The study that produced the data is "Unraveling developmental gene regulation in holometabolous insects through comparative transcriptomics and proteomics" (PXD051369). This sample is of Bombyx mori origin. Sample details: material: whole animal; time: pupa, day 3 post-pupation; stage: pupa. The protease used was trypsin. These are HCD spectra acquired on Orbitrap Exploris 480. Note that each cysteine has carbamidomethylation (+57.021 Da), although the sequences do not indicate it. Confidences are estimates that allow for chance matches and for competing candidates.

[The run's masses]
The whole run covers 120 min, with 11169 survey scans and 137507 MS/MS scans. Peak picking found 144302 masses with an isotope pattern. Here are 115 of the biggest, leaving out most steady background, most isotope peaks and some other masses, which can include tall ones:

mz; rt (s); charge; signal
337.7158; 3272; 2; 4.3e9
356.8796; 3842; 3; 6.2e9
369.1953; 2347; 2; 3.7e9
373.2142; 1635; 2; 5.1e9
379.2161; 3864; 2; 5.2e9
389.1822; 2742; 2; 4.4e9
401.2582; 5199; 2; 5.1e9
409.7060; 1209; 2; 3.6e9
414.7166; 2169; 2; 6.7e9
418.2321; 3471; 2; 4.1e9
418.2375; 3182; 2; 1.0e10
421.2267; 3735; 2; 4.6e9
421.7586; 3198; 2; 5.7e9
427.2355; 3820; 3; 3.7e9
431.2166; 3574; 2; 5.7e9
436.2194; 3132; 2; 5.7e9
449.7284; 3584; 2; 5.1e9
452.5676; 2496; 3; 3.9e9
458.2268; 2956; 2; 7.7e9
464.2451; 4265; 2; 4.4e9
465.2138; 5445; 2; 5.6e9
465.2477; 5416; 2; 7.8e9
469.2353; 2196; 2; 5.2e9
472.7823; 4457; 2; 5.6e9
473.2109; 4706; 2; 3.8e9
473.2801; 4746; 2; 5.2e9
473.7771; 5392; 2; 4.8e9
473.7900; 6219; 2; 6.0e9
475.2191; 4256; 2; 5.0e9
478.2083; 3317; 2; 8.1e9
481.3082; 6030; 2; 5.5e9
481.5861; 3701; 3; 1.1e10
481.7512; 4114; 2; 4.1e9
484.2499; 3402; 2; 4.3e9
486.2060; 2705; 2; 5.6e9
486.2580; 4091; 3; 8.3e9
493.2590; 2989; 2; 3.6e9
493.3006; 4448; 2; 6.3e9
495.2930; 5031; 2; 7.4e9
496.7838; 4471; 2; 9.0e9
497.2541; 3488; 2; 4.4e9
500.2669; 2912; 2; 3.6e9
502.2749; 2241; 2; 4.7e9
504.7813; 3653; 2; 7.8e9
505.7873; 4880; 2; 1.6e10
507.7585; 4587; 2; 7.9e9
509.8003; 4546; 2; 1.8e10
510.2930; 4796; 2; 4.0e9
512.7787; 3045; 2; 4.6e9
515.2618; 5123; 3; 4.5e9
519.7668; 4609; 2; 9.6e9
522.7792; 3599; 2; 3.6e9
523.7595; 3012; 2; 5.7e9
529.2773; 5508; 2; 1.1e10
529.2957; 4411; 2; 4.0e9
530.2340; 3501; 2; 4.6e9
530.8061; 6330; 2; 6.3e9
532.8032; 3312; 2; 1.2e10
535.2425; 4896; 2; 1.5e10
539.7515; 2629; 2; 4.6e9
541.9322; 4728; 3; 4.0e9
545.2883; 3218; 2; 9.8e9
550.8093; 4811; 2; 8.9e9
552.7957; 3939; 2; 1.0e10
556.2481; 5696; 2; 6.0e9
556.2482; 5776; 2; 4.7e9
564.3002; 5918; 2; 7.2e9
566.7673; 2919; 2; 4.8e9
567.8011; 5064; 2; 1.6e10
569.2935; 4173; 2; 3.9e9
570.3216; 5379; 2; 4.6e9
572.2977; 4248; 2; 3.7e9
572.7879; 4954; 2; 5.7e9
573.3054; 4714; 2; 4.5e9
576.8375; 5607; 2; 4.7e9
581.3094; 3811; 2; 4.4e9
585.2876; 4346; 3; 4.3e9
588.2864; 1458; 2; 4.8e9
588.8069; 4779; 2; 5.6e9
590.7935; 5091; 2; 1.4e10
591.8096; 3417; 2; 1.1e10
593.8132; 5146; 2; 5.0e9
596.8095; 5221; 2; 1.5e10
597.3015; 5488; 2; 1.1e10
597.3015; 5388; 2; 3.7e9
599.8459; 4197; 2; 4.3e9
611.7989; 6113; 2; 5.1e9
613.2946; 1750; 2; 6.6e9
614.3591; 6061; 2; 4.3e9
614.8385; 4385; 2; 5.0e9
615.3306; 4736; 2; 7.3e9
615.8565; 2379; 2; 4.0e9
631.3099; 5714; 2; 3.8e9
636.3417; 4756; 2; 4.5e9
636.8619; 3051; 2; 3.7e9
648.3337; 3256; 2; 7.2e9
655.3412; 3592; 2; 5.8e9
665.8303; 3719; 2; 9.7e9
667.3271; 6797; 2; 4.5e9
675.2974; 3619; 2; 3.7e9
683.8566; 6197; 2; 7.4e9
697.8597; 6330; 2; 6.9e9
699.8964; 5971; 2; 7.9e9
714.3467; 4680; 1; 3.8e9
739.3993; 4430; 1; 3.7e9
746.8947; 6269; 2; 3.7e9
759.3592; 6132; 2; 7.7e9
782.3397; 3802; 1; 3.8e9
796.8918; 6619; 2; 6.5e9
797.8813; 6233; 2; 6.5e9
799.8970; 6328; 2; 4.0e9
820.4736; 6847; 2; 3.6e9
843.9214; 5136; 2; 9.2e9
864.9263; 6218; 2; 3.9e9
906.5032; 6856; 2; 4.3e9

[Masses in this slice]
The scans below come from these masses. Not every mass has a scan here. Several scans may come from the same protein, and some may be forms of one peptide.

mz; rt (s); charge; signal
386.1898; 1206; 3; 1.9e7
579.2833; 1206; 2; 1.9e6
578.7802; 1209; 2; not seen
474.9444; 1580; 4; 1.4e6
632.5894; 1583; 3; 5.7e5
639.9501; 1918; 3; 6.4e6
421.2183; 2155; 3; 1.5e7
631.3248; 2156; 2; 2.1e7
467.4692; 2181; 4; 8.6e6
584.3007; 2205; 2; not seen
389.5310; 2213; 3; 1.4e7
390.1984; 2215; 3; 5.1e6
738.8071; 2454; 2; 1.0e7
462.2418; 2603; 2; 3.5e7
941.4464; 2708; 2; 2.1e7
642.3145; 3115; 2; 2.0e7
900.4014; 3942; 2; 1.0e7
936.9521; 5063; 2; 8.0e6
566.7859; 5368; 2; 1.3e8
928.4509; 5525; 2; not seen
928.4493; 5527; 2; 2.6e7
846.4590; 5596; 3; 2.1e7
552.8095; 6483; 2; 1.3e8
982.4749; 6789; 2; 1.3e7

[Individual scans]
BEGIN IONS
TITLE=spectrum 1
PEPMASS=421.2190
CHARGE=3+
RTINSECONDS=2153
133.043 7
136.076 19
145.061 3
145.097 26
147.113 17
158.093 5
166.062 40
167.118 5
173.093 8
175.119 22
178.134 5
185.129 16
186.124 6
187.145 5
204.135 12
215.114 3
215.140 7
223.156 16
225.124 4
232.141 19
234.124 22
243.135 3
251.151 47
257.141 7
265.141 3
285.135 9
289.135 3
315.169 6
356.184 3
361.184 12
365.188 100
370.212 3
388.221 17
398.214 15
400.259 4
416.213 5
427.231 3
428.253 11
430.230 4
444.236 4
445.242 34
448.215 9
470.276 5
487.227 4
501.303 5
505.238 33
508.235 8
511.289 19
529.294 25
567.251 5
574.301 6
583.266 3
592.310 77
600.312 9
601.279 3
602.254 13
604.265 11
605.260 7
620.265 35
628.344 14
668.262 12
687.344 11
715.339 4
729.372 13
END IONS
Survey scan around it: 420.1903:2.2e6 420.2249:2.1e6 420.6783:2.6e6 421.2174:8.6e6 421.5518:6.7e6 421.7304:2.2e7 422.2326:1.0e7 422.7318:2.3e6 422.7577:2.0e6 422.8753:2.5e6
Top hit: KGEITIDGSEGR (prob. 99%)
Peak assignments:
175.119  y1
232.141  y2
361.184  y3
448.215  y4
505.238  y5
620.265  y6
186.124  b2
315.169  b3
428.253  b4
529.294  b5
158.093  y1-17
215.114  y2-17
487.227  y5-18
602.254  y6-18
715.339  y7-18
511.289  b5-18
400.259  a4
501.303  a5
Looks chimeric with: IHFGPSGK (2+), giving y1 147.113, y2 204.135, b2 251.151, y4 388.221, y5 445.242, y6 592.310, y7 729.372

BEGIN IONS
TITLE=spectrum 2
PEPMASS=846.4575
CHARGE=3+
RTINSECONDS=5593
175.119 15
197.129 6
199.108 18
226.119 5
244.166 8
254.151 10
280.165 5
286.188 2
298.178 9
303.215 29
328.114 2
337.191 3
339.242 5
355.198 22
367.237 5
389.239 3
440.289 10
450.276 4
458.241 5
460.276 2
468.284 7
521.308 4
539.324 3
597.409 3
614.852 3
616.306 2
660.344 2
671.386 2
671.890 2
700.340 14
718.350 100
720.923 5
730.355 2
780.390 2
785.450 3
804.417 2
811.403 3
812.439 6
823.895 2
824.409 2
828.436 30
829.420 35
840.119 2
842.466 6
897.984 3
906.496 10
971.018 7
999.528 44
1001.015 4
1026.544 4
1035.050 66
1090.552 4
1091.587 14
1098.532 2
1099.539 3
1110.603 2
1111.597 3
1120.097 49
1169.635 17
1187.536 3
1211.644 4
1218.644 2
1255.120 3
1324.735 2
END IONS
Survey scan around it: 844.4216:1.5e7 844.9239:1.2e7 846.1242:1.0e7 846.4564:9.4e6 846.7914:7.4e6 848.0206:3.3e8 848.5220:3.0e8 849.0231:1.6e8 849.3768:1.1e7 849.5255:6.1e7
Top hit: TPVGIAGEQNEVITGEMGRPLVLR at M+1 (prob. 99%)
Peak assignments:
175.119  y1
597.409  y5
614.852  y11^2
671.386  y12^2
720.923  y13^2
785.450  y14^2
842.466  y15^2
906.496  y16^2
971.018  y17^2
999.528  y18^2
1035.050  y19^2
1091.587  y20^2
1120.097  y21^2
1169.635  y22^2
812.439  y23^3
199.108  b2
298.178  b3
355.198  b4
468.284  b5
539.324  b6
1110.603  y10-17
1324.735  y12-17
897.984  y16-17^2
1111.597  y21-17^2
280.165  b3-18
337.191  b4-18
450.276  b5-18
521.308  b6-18
440.289  a5
840.119  p-18^3
197.129  int PV
254.151  int PVG
367.237  int PVGI
671.890  y12^2 13C

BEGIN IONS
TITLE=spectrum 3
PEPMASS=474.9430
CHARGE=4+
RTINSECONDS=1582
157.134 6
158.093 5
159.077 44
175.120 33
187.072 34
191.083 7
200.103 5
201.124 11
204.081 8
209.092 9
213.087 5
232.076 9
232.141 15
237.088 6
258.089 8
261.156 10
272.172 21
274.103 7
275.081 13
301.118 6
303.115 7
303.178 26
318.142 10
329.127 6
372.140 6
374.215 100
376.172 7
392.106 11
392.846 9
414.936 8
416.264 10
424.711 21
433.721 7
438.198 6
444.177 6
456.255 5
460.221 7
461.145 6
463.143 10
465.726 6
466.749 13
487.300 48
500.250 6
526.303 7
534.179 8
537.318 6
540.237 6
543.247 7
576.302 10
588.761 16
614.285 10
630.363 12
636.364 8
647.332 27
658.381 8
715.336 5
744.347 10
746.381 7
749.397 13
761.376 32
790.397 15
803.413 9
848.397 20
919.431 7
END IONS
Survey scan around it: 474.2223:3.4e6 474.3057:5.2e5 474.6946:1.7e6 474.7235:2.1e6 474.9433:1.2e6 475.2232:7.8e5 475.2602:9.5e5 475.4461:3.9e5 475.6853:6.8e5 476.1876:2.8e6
Top hit: CACAAADPCAPHAAHCR at M+1 (prob. 99%)
Peak assignments:
175.120  y1
543.247  y4
614.285  y5
376.172  y6^2
848.397  y7
919.431  y8
460.221  y8^2
540.237  y9^2
588.761  y10^2
392.846  y10^3
232.076  b2
392.106  b3
463.143  b4
534.179  b5
158.093  y1-17
204.081  a2
303.115  int ACA
329.127  int PCA

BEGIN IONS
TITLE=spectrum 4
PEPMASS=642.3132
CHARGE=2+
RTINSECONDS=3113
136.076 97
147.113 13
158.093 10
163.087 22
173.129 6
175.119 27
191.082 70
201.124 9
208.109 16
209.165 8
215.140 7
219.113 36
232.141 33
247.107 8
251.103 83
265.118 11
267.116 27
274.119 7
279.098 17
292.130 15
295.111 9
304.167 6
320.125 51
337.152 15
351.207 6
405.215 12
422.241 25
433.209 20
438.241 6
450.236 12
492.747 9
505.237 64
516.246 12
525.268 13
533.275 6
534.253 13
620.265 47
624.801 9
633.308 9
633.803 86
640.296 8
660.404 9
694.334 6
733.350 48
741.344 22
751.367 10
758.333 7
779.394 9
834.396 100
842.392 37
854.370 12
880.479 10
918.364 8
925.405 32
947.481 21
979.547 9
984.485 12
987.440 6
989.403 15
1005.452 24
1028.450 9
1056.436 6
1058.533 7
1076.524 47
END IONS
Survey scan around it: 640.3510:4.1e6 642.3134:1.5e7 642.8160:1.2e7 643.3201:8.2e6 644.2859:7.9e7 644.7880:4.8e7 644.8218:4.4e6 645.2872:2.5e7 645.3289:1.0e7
Top hit: not identified

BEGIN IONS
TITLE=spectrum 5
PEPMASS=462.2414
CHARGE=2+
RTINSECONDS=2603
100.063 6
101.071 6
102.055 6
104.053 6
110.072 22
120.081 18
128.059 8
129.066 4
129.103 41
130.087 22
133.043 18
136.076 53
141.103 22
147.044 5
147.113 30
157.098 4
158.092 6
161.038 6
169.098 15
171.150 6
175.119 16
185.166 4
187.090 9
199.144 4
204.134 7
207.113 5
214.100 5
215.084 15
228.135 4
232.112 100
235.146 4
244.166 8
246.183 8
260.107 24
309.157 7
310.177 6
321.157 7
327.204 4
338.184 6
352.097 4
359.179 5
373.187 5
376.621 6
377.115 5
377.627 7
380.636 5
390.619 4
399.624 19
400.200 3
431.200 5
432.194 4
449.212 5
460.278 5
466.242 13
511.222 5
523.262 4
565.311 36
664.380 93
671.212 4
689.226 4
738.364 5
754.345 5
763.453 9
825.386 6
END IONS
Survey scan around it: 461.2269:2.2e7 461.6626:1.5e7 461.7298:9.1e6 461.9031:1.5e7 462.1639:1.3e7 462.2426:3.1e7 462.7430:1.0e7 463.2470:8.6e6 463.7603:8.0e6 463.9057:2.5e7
Top hit: CVVVQYR (prob. 99%)
Peak assignments:
175.119  y1
338.184  y2
466.242  y3
565.311  y4
664.380  y5
763.453  y6
260.107  b2
359.179  b3
158.092  y1-17
321.157  y2-17
449.212  y3-17
133.043  a1
232.112  a2
171.150  int VV-28
199.144  int VV
228.135  int VQ
327.204  int VVQ
101.071  Imm-Q
136.076  Imm-Y

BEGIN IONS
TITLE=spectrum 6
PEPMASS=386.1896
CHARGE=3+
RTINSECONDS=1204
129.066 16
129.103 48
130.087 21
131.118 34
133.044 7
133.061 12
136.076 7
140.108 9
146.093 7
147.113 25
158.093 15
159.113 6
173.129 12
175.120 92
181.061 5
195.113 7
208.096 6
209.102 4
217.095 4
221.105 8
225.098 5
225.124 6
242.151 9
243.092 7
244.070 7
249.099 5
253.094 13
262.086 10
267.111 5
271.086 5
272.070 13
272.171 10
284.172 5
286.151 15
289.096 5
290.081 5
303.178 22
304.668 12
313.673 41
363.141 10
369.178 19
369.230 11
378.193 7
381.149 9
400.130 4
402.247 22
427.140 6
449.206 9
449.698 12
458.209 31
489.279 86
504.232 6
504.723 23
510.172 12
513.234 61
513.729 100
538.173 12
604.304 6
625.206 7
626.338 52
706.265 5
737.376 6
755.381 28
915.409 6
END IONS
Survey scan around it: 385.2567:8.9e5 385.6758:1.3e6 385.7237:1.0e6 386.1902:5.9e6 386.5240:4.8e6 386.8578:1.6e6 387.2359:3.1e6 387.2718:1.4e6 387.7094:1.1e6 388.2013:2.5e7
Top hit: LQCEHSVQR (prob. 99%)
Peak assignments:
175.120  y1
303.178  y2
402.247  y3
489.279  y4
626.338  y5
313.673  y5^2
755.381  y6
378.193  y6^2
915.409  y7
458.209  y7^2
242.151  b2
158.093  y1-17
286.151  y2-17
304.668  y5-18^2
737.376  y6-18
449.206  y7-18^2
449.698  y7-17^2
513.234  y8-18^2
513.729  y8-17^2
225.124  b2-17
225.098  int HS
249.099  int EH-18
262.086  int CE-28
267.111  int EH
272.070  int CE-18
289.096  int QC
290.081  int CE
427.140  int CEH
133.044  Imm-C(cam)

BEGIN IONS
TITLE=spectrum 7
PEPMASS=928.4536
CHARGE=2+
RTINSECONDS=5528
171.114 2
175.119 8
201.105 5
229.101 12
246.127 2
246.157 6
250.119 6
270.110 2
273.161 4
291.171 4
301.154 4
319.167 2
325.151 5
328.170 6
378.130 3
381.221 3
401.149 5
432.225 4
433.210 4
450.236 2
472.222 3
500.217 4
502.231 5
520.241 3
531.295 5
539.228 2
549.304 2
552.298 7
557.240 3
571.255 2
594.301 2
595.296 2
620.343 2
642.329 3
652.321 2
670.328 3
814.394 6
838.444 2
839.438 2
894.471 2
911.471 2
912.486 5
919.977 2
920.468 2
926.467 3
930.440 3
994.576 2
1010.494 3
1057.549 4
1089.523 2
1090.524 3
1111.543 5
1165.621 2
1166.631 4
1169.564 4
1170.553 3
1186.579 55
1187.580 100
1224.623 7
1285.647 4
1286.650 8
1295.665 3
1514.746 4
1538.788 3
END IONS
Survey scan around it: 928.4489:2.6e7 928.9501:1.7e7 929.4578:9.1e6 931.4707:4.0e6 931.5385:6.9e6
Top hit: GLN(deam)GPMVPYSSTLYEAR (prob. 90%)
Peak assignments:
175.119  y1
246.157  y2
839.438  y7
926.467  y8
1089.523  y9
1186.579  y10
1285.647  y11
171.114  b2
571.255  b6
670.328  b7
930.440  b9
1169.564  y10-17
325.151  b4-18
652.321  b7-18
642.329  a7
270.110  int N(deam)GP
328.170  int PMV
401.149  int N(deam)GPM

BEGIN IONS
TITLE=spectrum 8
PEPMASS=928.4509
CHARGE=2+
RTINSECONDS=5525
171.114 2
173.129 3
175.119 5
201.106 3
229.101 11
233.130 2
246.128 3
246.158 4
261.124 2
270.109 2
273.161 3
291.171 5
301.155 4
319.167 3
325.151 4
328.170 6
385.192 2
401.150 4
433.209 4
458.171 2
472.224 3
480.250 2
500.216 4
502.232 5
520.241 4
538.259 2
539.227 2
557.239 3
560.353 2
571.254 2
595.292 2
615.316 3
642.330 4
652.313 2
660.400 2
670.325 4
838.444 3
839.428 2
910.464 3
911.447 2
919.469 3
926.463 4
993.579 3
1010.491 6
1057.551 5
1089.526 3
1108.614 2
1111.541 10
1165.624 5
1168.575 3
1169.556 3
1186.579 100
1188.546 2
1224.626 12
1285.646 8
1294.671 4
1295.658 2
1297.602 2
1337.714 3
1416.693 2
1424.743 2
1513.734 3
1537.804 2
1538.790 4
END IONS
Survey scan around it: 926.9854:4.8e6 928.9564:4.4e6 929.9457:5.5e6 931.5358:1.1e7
Same precursor as scan 7 and at about the same time. Shared peaks include scan 7's b7, y1, y2, y7, y8, y9, y10 and y11.
Top hit: GLN(deam)GPMVPYSSTLYEAR (prob. 98%)
Peak assignments:
175.119  y1
246.158  y2
538.259  y4
839.428  y7
926.463  y8
1089.526  y9
1186.579  y10
1285.646  y11
1416.693  y12
1513.734  y13
171.114  b2
571.254  b6
670.325  b7
1168.575  y10-18
1169.556  y10-17
325.151  b4-18
652.313  b7-18
642.330  a7
201.106  int PM-28
229.101  int PM
233.130  int PY-28
261.124  int PY
270.109  int N(deam)GP
328.170  int PMV
385.192  int GPMV
401.150  int N(deam)GPM

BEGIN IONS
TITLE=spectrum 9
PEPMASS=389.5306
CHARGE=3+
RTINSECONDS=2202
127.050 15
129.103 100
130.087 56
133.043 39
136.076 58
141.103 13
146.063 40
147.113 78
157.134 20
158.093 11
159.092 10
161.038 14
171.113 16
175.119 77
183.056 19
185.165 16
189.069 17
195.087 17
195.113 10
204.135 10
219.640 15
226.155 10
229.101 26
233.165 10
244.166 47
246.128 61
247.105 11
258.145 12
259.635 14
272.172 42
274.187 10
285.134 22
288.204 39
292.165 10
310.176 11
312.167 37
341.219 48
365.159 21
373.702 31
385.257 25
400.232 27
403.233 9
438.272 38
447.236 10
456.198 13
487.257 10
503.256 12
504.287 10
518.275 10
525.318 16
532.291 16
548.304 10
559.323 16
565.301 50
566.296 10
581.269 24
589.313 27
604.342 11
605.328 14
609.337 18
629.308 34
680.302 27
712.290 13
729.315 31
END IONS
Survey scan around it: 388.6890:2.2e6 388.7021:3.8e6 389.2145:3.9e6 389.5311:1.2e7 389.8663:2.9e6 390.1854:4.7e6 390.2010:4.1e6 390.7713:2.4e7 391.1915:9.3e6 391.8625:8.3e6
Top hit: CIFHGNPPPK (prob. 99%)
Peak assignments:
147.113  y1
244.166  y2
341.219  y3
171.113  y3^2
438.272  y4
219.640  y4^2
609.337  y6
373.702  y7^2
447.236  y8^2
729.315  b6
365.159  b6^2
129.103  y1-18
130.087  y1-17
226.155  y2-18
712.290  b6-17
133.043  a1
246.128  a2
292.165  int PPP
456.198  int FHGN

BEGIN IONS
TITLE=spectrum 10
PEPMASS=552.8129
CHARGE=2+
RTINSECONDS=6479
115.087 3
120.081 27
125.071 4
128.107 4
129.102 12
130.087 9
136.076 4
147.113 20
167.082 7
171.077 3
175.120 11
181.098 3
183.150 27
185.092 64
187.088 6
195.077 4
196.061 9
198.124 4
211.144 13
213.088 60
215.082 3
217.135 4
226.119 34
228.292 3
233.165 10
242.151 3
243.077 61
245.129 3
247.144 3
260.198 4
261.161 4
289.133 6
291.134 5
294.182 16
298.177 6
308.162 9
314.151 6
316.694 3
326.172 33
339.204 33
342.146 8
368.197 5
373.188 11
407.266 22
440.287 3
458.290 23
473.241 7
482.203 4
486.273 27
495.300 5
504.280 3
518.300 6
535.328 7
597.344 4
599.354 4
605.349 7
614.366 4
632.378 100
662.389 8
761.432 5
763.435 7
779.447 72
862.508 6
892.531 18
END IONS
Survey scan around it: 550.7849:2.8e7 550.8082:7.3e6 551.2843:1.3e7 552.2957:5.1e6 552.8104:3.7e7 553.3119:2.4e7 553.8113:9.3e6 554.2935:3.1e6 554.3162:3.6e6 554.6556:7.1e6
Top hit: DPIFPQLFK (prob. 90%)
Peak assignments:
147.113  y1
294.182  y2
407.266  y3
535.328  y4
632.378  y5
316.694  y5^2
779.447  y6
892.531  y7
495.300  y8^2
213.088  b2
326.172  b3
473.241  b4
129.102  y1-18
130.087  y1-17
518.300  y4-17
195.077  b2-18
308.162  b3-18
185.092  a2
298.177  a3
183.150  int PI-28
198.124  int PQ-28
211.144  int PI
217.135  int FP-28
226.119  int PQ
233.165  int IF-28
242.151  int QL
245.129  int FP
261.161  int IF
339.204  int PQL
373.188  int FPQ
486.273  int IFPQ
120.081  Imm-F

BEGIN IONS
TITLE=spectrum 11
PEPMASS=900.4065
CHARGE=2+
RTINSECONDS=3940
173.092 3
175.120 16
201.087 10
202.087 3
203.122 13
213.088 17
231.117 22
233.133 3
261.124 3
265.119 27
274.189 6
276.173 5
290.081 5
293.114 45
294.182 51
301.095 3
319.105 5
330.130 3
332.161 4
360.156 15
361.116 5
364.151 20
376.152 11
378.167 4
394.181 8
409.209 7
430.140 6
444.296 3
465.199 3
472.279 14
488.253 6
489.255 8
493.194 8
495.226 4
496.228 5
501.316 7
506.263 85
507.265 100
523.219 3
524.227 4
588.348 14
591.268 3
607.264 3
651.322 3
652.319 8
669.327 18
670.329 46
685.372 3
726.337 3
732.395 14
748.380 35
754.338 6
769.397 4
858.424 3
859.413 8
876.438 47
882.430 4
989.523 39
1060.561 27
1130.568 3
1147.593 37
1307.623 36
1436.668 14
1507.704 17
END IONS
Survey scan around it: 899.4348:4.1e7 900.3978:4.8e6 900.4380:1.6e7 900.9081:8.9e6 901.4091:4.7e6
Top hit: YEAECSALQCSGGLVR (prob. 99%)
Peak assignments:
175.120  y1
274.189  y2
444.296  y4
501.316  y5
588.348  y6
748.380  y7
876.438  y8
989.523  y9
1060.561  y10
1147.593  y11
1307.623  y12
1436.668  y13
1507.704  y14
293.114  b2
364.151  b3
493.194  b4
858.424  y8-18
859.413  y8-17
1130.568  y11-17
265.119  a2
465.199  a4
173.092  int EA-28
201.087  int EA
290.081  int EC
301.095  int CSA-18
319.105  int CSA
330.130  int EAE
361.116  int AEC

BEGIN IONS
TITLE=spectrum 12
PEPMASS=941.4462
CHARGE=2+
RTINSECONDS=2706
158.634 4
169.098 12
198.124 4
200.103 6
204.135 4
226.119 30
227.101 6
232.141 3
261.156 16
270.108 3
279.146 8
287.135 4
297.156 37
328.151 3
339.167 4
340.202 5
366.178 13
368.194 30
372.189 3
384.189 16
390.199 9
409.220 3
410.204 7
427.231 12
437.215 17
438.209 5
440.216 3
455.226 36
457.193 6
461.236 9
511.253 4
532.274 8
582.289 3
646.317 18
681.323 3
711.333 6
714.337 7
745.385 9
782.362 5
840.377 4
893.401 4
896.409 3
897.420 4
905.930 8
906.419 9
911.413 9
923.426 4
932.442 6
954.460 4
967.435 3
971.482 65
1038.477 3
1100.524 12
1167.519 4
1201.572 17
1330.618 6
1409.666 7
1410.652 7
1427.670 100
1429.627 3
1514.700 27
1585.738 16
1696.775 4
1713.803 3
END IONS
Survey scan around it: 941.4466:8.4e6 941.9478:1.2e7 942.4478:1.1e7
Top hit: APQASPETEPEVNAAEGGK (prob. 99%)
Peak assignments:
204.135  y2
261.156  y3
390.199  y4
461.236  y5
532.274  y6
646.317  y7
745.385  y8
971.482  y10
1100.524  y11
1201.572  y12
1330.618  y13
1427.670  y14
714.337  y14^2
1514.700  y15
1585.738  y16
1713.803  y17
905.930  y18^2
169.098  b2
297.156  b3
368.194  b4
455.226  b5
681.323  b7
782.362  b8
911.413  b9
372.189  y4-18
954.460  y10-17
1409.666  y14-18
1410.652  y14-17
1696.775  y17-17
897.420  y18-17^2
279.146  b3-18
437.215  b5-18
893.401  b9-18
427.231  a5
932.442  p-18^2
198.124  int PQ-28
200.103  int QA
226.119  int PQ
287.135  int QAS
328.151  int PET
384.189  int PQAS
440.216  int PEVN
457.193  int PETE
511.253  int PEVNA
582.289  int PEVNAA

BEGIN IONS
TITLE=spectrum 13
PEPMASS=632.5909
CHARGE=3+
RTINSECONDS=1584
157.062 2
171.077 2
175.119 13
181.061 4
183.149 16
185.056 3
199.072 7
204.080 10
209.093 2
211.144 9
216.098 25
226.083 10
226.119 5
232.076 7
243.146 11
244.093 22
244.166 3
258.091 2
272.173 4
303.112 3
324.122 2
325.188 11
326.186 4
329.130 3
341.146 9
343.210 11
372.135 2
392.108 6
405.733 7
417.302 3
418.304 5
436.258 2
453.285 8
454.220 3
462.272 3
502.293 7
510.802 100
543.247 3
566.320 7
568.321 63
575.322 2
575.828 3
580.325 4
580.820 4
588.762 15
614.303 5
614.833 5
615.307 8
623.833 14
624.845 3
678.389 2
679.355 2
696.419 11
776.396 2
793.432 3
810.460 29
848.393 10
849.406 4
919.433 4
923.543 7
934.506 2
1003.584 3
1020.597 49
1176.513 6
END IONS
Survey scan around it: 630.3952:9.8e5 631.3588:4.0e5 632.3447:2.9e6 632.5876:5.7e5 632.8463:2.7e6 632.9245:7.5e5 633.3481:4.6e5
Top hit: CACAAADPCAPHAAHCR (prob. 90%)
Peak assignments:
175.119  y1
543.247  y4
848.393  y7
919.433  y8
1176.513  y10
588.762  y10^2
232.076  b2
392.108  b3
204.080  a2
Looks chimeric with: NEPINKPQPAR (2+), giving b2 244.093, b3 341.146, y3 343.210, y5 568.321, y6 696.419, y7 810.460, y8 923.543, y9 1020.597

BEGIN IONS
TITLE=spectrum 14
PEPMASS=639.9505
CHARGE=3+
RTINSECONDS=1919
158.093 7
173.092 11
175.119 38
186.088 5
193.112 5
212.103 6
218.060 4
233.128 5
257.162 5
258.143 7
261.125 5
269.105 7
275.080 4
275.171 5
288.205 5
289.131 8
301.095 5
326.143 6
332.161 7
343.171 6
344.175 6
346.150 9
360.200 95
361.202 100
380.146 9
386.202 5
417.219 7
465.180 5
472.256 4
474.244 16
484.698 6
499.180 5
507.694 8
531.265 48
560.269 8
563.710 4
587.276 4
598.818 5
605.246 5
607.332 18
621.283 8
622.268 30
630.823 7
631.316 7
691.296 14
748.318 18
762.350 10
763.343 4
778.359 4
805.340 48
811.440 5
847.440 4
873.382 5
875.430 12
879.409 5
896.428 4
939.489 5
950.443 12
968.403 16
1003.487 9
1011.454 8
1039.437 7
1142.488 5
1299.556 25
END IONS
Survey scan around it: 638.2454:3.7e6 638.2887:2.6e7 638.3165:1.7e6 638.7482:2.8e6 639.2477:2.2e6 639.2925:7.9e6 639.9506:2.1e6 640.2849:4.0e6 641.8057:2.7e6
Top hit: ATGTCKPYAYGGCGGGANR (prob. 99%)
Peak assignments:
175.119  y1
360.200  y3
417.219  y4
474.244  y5
531.265  y6
691.296  y7
346.150  y7^2
748.318  y8
805.340  y9
968.403  y10
1039.437  y11
1299.556  y13
873.382  y17^2
173.092  b2
879.409  b8
950.443  b9
158.093  y1-17
343.171  y3-17
212.103  b3-18
186.088  int AN
218.060  int GC
233.128  int PY-28
261.125  int PY
275.080  int GGC
332.161  int PYA

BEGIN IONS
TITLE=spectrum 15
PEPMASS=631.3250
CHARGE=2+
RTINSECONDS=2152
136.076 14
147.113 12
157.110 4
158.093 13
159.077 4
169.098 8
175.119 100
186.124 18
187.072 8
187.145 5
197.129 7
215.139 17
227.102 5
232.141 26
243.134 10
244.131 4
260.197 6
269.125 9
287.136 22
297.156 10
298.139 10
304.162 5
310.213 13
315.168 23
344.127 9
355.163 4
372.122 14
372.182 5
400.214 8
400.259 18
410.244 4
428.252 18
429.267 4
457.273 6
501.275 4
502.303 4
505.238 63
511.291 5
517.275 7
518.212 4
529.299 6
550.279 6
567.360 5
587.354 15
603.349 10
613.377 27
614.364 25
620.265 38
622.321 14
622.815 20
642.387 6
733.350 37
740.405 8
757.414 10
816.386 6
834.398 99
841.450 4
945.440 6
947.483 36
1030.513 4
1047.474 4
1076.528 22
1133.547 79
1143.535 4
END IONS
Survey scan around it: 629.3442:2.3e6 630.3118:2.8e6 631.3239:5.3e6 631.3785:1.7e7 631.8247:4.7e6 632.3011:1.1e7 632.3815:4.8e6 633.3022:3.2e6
Same neutral mass as scan 1, at another charge and at about the same time. Shared peaks include that scan's b2, b3, b4, b5, y1, y2, y5 and y6.
Top hit: KGEITIDGSEGR (prob. 99%)
Peak assignments:
175.119  y1
232.141  y2
505.238  y5
620.265  y6
733.350  y7
834.398  y8
947.483  y9
1076.528  y10
1133.547  y11
186.124  b2
315.168  b3
428.252  b4
529.299  b5
642.387  b6
757.414  b7
1030.513  b10
157.110  y1-18
158.093  y1-17
816.386  y8-18
169.098  b2-17
297.156  b3-18
298.139  b3-17
410.244  b4-18
511.291  b5-18
400.259  a4
622.321  p-18^2
622.815  p-17^2
159.077  int GE-28
187.072  int GE
187.145  int IT-28
197.129  int IT-18
215.139  int IT
243.134  int EI

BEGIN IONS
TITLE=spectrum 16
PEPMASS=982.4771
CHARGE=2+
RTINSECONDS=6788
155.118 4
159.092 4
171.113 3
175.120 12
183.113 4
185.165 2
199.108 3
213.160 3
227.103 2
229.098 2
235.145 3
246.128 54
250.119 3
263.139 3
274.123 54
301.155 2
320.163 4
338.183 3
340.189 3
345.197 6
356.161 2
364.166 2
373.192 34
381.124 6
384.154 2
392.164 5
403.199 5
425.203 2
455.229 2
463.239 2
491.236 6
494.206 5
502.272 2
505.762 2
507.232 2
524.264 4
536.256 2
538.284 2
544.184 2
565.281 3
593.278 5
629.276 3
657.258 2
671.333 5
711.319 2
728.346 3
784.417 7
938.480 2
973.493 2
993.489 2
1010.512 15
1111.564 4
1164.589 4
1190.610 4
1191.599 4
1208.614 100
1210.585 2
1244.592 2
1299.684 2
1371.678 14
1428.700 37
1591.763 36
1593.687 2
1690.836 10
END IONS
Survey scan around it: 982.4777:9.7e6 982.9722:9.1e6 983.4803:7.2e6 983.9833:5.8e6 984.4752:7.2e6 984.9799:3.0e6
Top hit: CLVYGYPTPEIFWYR (prob. 99%)
Peak assignments:
175.120  y1
338.183  y2
524.264  y3
671.333  y4
784.417  y5
1010.512  y7
505.762  y7^2
1111.564  y8
1208.614  y9
1371.678  y10
1428.700  y11
1591.763  y12
1690.836  y13
274.123  b2
373.192  b3
536.256  b4
593.278  b5
507.232  y3-17
993.489  y7-17
1190.610  y9-18
246.128  a2
345.197  a3
565.281  a5
171.113  int PT-28
185.165  int LV-28
199.108  int PT
213.160  int LV
227.103  int PE
235.145  int VY-28
263.139  int VY
320.163  int VYG
340.189  int PEI
384.154  int YGY
425.203  int PTPE
159.092  Imm-W

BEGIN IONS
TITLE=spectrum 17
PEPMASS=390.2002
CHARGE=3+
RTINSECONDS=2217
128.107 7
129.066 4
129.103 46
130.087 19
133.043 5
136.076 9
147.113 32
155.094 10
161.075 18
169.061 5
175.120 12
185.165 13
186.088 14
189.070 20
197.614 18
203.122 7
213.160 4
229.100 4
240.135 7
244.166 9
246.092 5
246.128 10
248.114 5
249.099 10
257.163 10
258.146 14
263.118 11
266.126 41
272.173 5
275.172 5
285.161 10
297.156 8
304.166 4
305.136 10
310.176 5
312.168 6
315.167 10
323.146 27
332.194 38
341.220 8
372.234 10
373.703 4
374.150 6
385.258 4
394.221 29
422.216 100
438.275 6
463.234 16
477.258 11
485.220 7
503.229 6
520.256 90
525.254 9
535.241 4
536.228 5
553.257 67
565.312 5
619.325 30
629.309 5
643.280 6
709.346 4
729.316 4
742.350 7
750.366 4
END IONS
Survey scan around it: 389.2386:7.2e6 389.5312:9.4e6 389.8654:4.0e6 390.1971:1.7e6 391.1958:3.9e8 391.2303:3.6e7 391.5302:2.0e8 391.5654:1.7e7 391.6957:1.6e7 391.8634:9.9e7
Top hit: CIFHGNPPPK at M+2 (prob. 75%)
Peak assignments:
147.113  y1
244.166  y2
341.220  y3
438.275  y4
373.703  y7^2
729.316  b6
129.103  y1-18
130.087  y1-17
133.043  a1
246.128  a2

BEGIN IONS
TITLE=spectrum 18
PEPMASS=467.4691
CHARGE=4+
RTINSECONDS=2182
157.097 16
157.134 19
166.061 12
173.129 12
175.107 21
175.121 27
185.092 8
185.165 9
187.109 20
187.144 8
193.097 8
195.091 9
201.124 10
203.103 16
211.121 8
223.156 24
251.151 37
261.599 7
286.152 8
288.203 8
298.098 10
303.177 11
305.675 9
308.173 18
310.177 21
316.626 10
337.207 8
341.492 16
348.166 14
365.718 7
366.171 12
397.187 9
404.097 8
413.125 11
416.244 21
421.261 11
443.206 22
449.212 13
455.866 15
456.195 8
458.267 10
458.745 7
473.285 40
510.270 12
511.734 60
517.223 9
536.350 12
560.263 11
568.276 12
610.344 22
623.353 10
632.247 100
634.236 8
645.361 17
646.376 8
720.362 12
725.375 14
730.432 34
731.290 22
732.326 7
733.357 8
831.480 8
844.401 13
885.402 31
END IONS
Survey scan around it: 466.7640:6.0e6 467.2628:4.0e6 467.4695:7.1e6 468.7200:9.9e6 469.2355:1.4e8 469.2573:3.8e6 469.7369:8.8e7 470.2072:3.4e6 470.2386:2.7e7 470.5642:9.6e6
Top hit: ARECDVLHCDHGLQR at M+1 (prob. 99%)
Peak assignments:
175.121  y1
303.177  y2
473.285  y4
610.344  y5
305.675  y5^2
725.375  y6
885.402  y7
443.206  y7^2
511.734  y8^2
341.492  y8^3
568.276  y9^2
517.223  b4
632.247  b5
316.626  b5^2
844.401  b7
286.152  y2-17
211.121  b2-17
223.156  int LH-28
251.151  int LH
298.098  int HC
308.173  int HGL
413.125  int HCD

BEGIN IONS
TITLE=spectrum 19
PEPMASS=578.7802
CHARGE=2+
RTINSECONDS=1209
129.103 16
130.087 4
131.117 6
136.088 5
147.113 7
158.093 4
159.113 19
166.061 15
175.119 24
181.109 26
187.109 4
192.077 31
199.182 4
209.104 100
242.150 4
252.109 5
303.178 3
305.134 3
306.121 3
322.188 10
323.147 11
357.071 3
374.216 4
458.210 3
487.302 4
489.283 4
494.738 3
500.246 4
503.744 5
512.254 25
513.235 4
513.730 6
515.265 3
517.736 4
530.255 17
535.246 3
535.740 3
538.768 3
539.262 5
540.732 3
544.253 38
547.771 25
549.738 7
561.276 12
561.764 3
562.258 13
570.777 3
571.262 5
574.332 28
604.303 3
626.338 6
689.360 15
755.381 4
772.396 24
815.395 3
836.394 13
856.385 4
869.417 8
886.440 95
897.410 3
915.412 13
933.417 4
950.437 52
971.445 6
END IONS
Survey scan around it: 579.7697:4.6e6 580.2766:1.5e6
Same neutral mass as scan 6, in a different charge state and at about the same time. Recurring here: scan 6's b2, y1, y2, y4, y5, y6, y7 and y7^2.
Top hit: LQCEHSVQR (prob. 90%)
Peak assignments:
175.119  y1
303.178  y2
489.283  y4
626.338  y5
755.381  y6
915.412  y7
458.210  y7^2
242.150  b2
158.093  y1-17
897.410  y7-18
513.235  y8-18^2
513.730  y8-17^2
Looks chimeric with: AHNM(ox)DSLAQR (2+), giving b2 209.104, b3 323.147, y3 374.216, y4 487.302, y5 574.332, y6 689.360, y7 836.394, y8 950.437

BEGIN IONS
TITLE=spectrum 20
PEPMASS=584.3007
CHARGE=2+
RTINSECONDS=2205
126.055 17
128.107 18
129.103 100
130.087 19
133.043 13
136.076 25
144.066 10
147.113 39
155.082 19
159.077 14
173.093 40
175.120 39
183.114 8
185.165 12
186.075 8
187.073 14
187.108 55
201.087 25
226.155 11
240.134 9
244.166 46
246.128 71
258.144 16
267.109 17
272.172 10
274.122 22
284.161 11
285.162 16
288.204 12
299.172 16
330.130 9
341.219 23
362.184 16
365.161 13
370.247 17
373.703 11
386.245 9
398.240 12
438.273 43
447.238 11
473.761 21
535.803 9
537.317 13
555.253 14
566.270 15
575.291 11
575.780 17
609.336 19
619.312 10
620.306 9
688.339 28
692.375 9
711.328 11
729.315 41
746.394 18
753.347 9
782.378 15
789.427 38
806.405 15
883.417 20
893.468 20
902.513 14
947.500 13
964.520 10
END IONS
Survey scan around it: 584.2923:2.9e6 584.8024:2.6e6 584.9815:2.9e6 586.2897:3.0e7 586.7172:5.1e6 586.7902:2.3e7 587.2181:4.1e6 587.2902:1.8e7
Top hit: CIFHGNPPPK at M+1 (prob. 90%)
Peak assignments:
147.113  y1
244.166  y2
341.219  y3
438.273  y4
609.336  y6
746.394  y7
373.703  y7^2
893.468  y8
447.238  y8^2
274.122  b2
729.315  b6
365.161  b6^2
129.103  y1-18
130.087  y1-17
226.155  y2-18
133.043  a1
246.128  a2

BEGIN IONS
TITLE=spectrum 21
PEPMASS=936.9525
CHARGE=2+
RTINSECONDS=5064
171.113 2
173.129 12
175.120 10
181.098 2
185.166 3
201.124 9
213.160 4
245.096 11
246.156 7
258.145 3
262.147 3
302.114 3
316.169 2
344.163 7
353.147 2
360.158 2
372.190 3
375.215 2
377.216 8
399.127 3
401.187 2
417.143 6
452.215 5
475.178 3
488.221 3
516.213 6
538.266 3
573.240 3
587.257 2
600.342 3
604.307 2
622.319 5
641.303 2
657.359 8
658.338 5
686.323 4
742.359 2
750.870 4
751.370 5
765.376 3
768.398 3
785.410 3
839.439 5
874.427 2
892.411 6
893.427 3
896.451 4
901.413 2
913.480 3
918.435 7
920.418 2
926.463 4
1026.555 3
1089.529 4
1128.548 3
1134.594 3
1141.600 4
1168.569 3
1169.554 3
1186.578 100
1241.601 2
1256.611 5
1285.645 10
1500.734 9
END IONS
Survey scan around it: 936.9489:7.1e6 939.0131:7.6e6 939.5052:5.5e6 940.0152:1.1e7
Top hit: GLN(deam)GPM(ox)VPYSSTLYEAR at M+1 (prob. 90%)
Peak assignments:
175.120  y1
246.156  y2
538.266  y4
839.439  y7
926.463  y8
1089.529  y9
1186.578  y10
1285.645  y11
765.376  y13^2
171.113  b2
587.257  b6
686.323  b7
1168.569  y10-18
1169.554  y10-17
622.319  b7-64
258.145  a3
245.096  int PM(ox)
401.187  int GPM(ox)V
417.143  int N(deam)GPM(ox)

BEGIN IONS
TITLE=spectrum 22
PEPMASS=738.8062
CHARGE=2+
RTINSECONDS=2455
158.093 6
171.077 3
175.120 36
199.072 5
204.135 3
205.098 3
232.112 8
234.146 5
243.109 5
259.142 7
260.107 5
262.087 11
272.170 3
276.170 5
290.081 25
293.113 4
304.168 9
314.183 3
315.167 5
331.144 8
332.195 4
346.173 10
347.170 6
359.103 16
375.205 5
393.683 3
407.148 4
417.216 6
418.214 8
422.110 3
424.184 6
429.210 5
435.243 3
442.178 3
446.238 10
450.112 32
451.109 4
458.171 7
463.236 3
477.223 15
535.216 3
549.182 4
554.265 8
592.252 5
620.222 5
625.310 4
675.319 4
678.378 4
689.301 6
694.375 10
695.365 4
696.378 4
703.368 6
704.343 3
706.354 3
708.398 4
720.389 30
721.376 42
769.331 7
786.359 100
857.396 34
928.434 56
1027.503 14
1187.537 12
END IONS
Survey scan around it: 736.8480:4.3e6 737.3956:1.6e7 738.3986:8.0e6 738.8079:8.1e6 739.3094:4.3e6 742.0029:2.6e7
Top hit: CECVAAPPDCAAR (prob. 99%)
Peak assignments:
175.120  y1
477.223  y4
592.252  y5
689.301  y6
786.359  y7
393.683  y7^2
857.396  y8
928.434  y9
1027.503  y10
1187.537  y11
290.081  b2
450.112  b3
549.182  b4
620.222  b5
158.093  y1-17
769.331  y7-17
262.087  a2
232.112  int CV-28
260.107  int CV
331.144  int CVA

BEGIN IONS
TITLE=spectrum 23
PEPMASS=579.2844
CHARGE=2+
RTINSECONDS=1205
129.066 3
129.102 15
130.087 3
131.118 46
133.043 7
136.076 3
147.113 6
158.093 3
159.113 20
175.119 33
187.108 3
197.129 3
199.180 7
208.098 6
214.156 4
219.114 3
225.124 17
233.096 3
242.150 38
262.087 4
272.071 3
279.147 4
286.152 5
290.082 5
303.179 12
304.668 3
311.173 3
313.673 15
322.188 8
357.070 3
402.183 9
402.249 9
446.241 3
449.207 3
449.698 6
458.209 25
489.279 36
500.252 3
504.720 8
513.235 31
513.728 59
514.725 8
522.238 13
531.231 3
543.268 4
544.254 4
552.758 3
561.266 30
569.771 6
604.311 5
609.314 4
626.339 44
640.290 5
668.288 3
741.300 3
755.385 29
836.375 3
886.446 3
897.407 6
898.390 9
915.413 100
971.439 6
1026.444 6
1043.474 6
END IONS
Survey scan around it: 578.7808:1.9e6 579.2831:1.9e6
Top hit: LQCEHSVQR at M+1 (prob. 99%)
Peak assignments:
175.119  y1
303.179  y2
402.249  y3
489.279  y4
626.339  y5
313.673  y5^2
755.385  y6
915.413  y7
458.209  y7^2
1043.474  y8
522.238  y8^2
242.150  b2
402.183  b3
531.231  b4
668.288  b5
158.093  y1-17
286.152  y2-17
609.314  y5-17
304.668  y5-18^2
897.407  y7-18
898.390  y7-17
449.207  y7-18^2
449.698  y7-17^2
1026.444  y8-17
513.235  y8-18^2
513.728  y8-17^2
225.124  b2-17
836.375  b7-18
214.156  a2
640.290  a5
569.771  p-18^2
159.113  int SV-28
187.108  int SV
262.087  int CE-28
272.071  int CE-18
290.082  int CE
133.043  Imm-C(cam)

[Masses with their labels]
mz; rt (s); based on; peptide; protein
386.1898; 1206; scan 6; LQCEHSVQR; Hemolin (A0A8R2G963)
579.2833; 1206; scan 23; LQCEHSVQR at M+1; Hemolin (A0A8R2G963)
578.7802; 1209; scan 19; LQCEHSVQR; Hemolin (A0A8R2G963)
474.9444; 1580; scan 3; CACAAADPCAPHAAHCR at M+1; Hemolin (A0A8R2G963)
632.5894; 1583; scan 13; CACAAADPCAPHAAHCR; Hemolin (A0A8R2G963)
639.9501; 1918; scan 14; ATGTCKPYAYGGCGGGANR; Hemolin (A0A8R2G963)
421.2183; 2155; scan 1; KGEITIDGSEGR; Hemolin (A0A8R2G963)
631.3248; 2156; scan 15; KGEITIDGSEGR; Hemolin (A0A8R2G963)
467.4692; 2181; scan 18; ARECDVLHCDHGLQR at M+1; Hemolin (A0A8R2G963)
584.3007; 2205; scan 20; CIFHGNPPPK at M+1; Hemolin (A0A8R2G963)
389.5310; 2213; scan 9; CIFHGNPPPK; Hemolin (A0A8R2G963)
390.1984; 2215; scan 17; CIFHGNPPPK at M+2 (uncertain); Hemolin (A0A8R2G963), if the peptide is right
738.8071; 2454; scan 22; CECVAAPPDCAAR; Hemolin (A0A8R2G963)
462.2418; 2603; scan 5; CVVVQYR; Hemolin (A0A8R2G963)
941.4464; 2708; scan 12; APQASPETEPEVNAAEGGK; Hemolin (A0A8R2G963)
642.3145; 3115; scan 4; unknown; -
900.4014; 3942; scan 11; YEAECSALQCSGGLVR; Hemolin (A0A8R2G963)
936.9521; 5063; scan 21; GLN(deam)GPM(ox)VPYSSTLYEAR at M+1; Hemolin (A0A8R2G963)
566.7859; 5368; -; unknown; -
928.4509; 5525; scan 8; GLN(deam)GPMVPYSSTLYEAR; Hemolin (A0A8R2G963)
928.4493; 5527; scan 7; GLN(deam)GPMVPYSSTLYEAR; Hemolin (A0A8R2G963)
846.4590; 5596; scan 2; TPVGIAGEQNEVITGEMGRPLVLR at M+1; Hemolin (A0A8R2G963)
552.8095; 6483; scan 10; DPIFPQLFK; Hemolin (A0A8R2G963)
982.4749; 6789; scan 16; CLVYGYPTPEIFWYR; Hemolin (A0A8R2G963)

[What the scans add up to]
- Scans 1, 2, 3, 5, 6, 7, 8, 9, 10, 11, 12, 13, 14, 15, 16, 18, 19, 20, 21, 22 and 23: 14 peptides of Hemolin (A0A8R2G963). These scans cover residues 2588-2606, 2696-2711, 2721-2737, 2817-2825, 2835-2862, 2890-2905, 2972-2990, 2995-3004, 3009-3020 and 3067-3122 of its 3387 residues. Scan 17 may belong here too.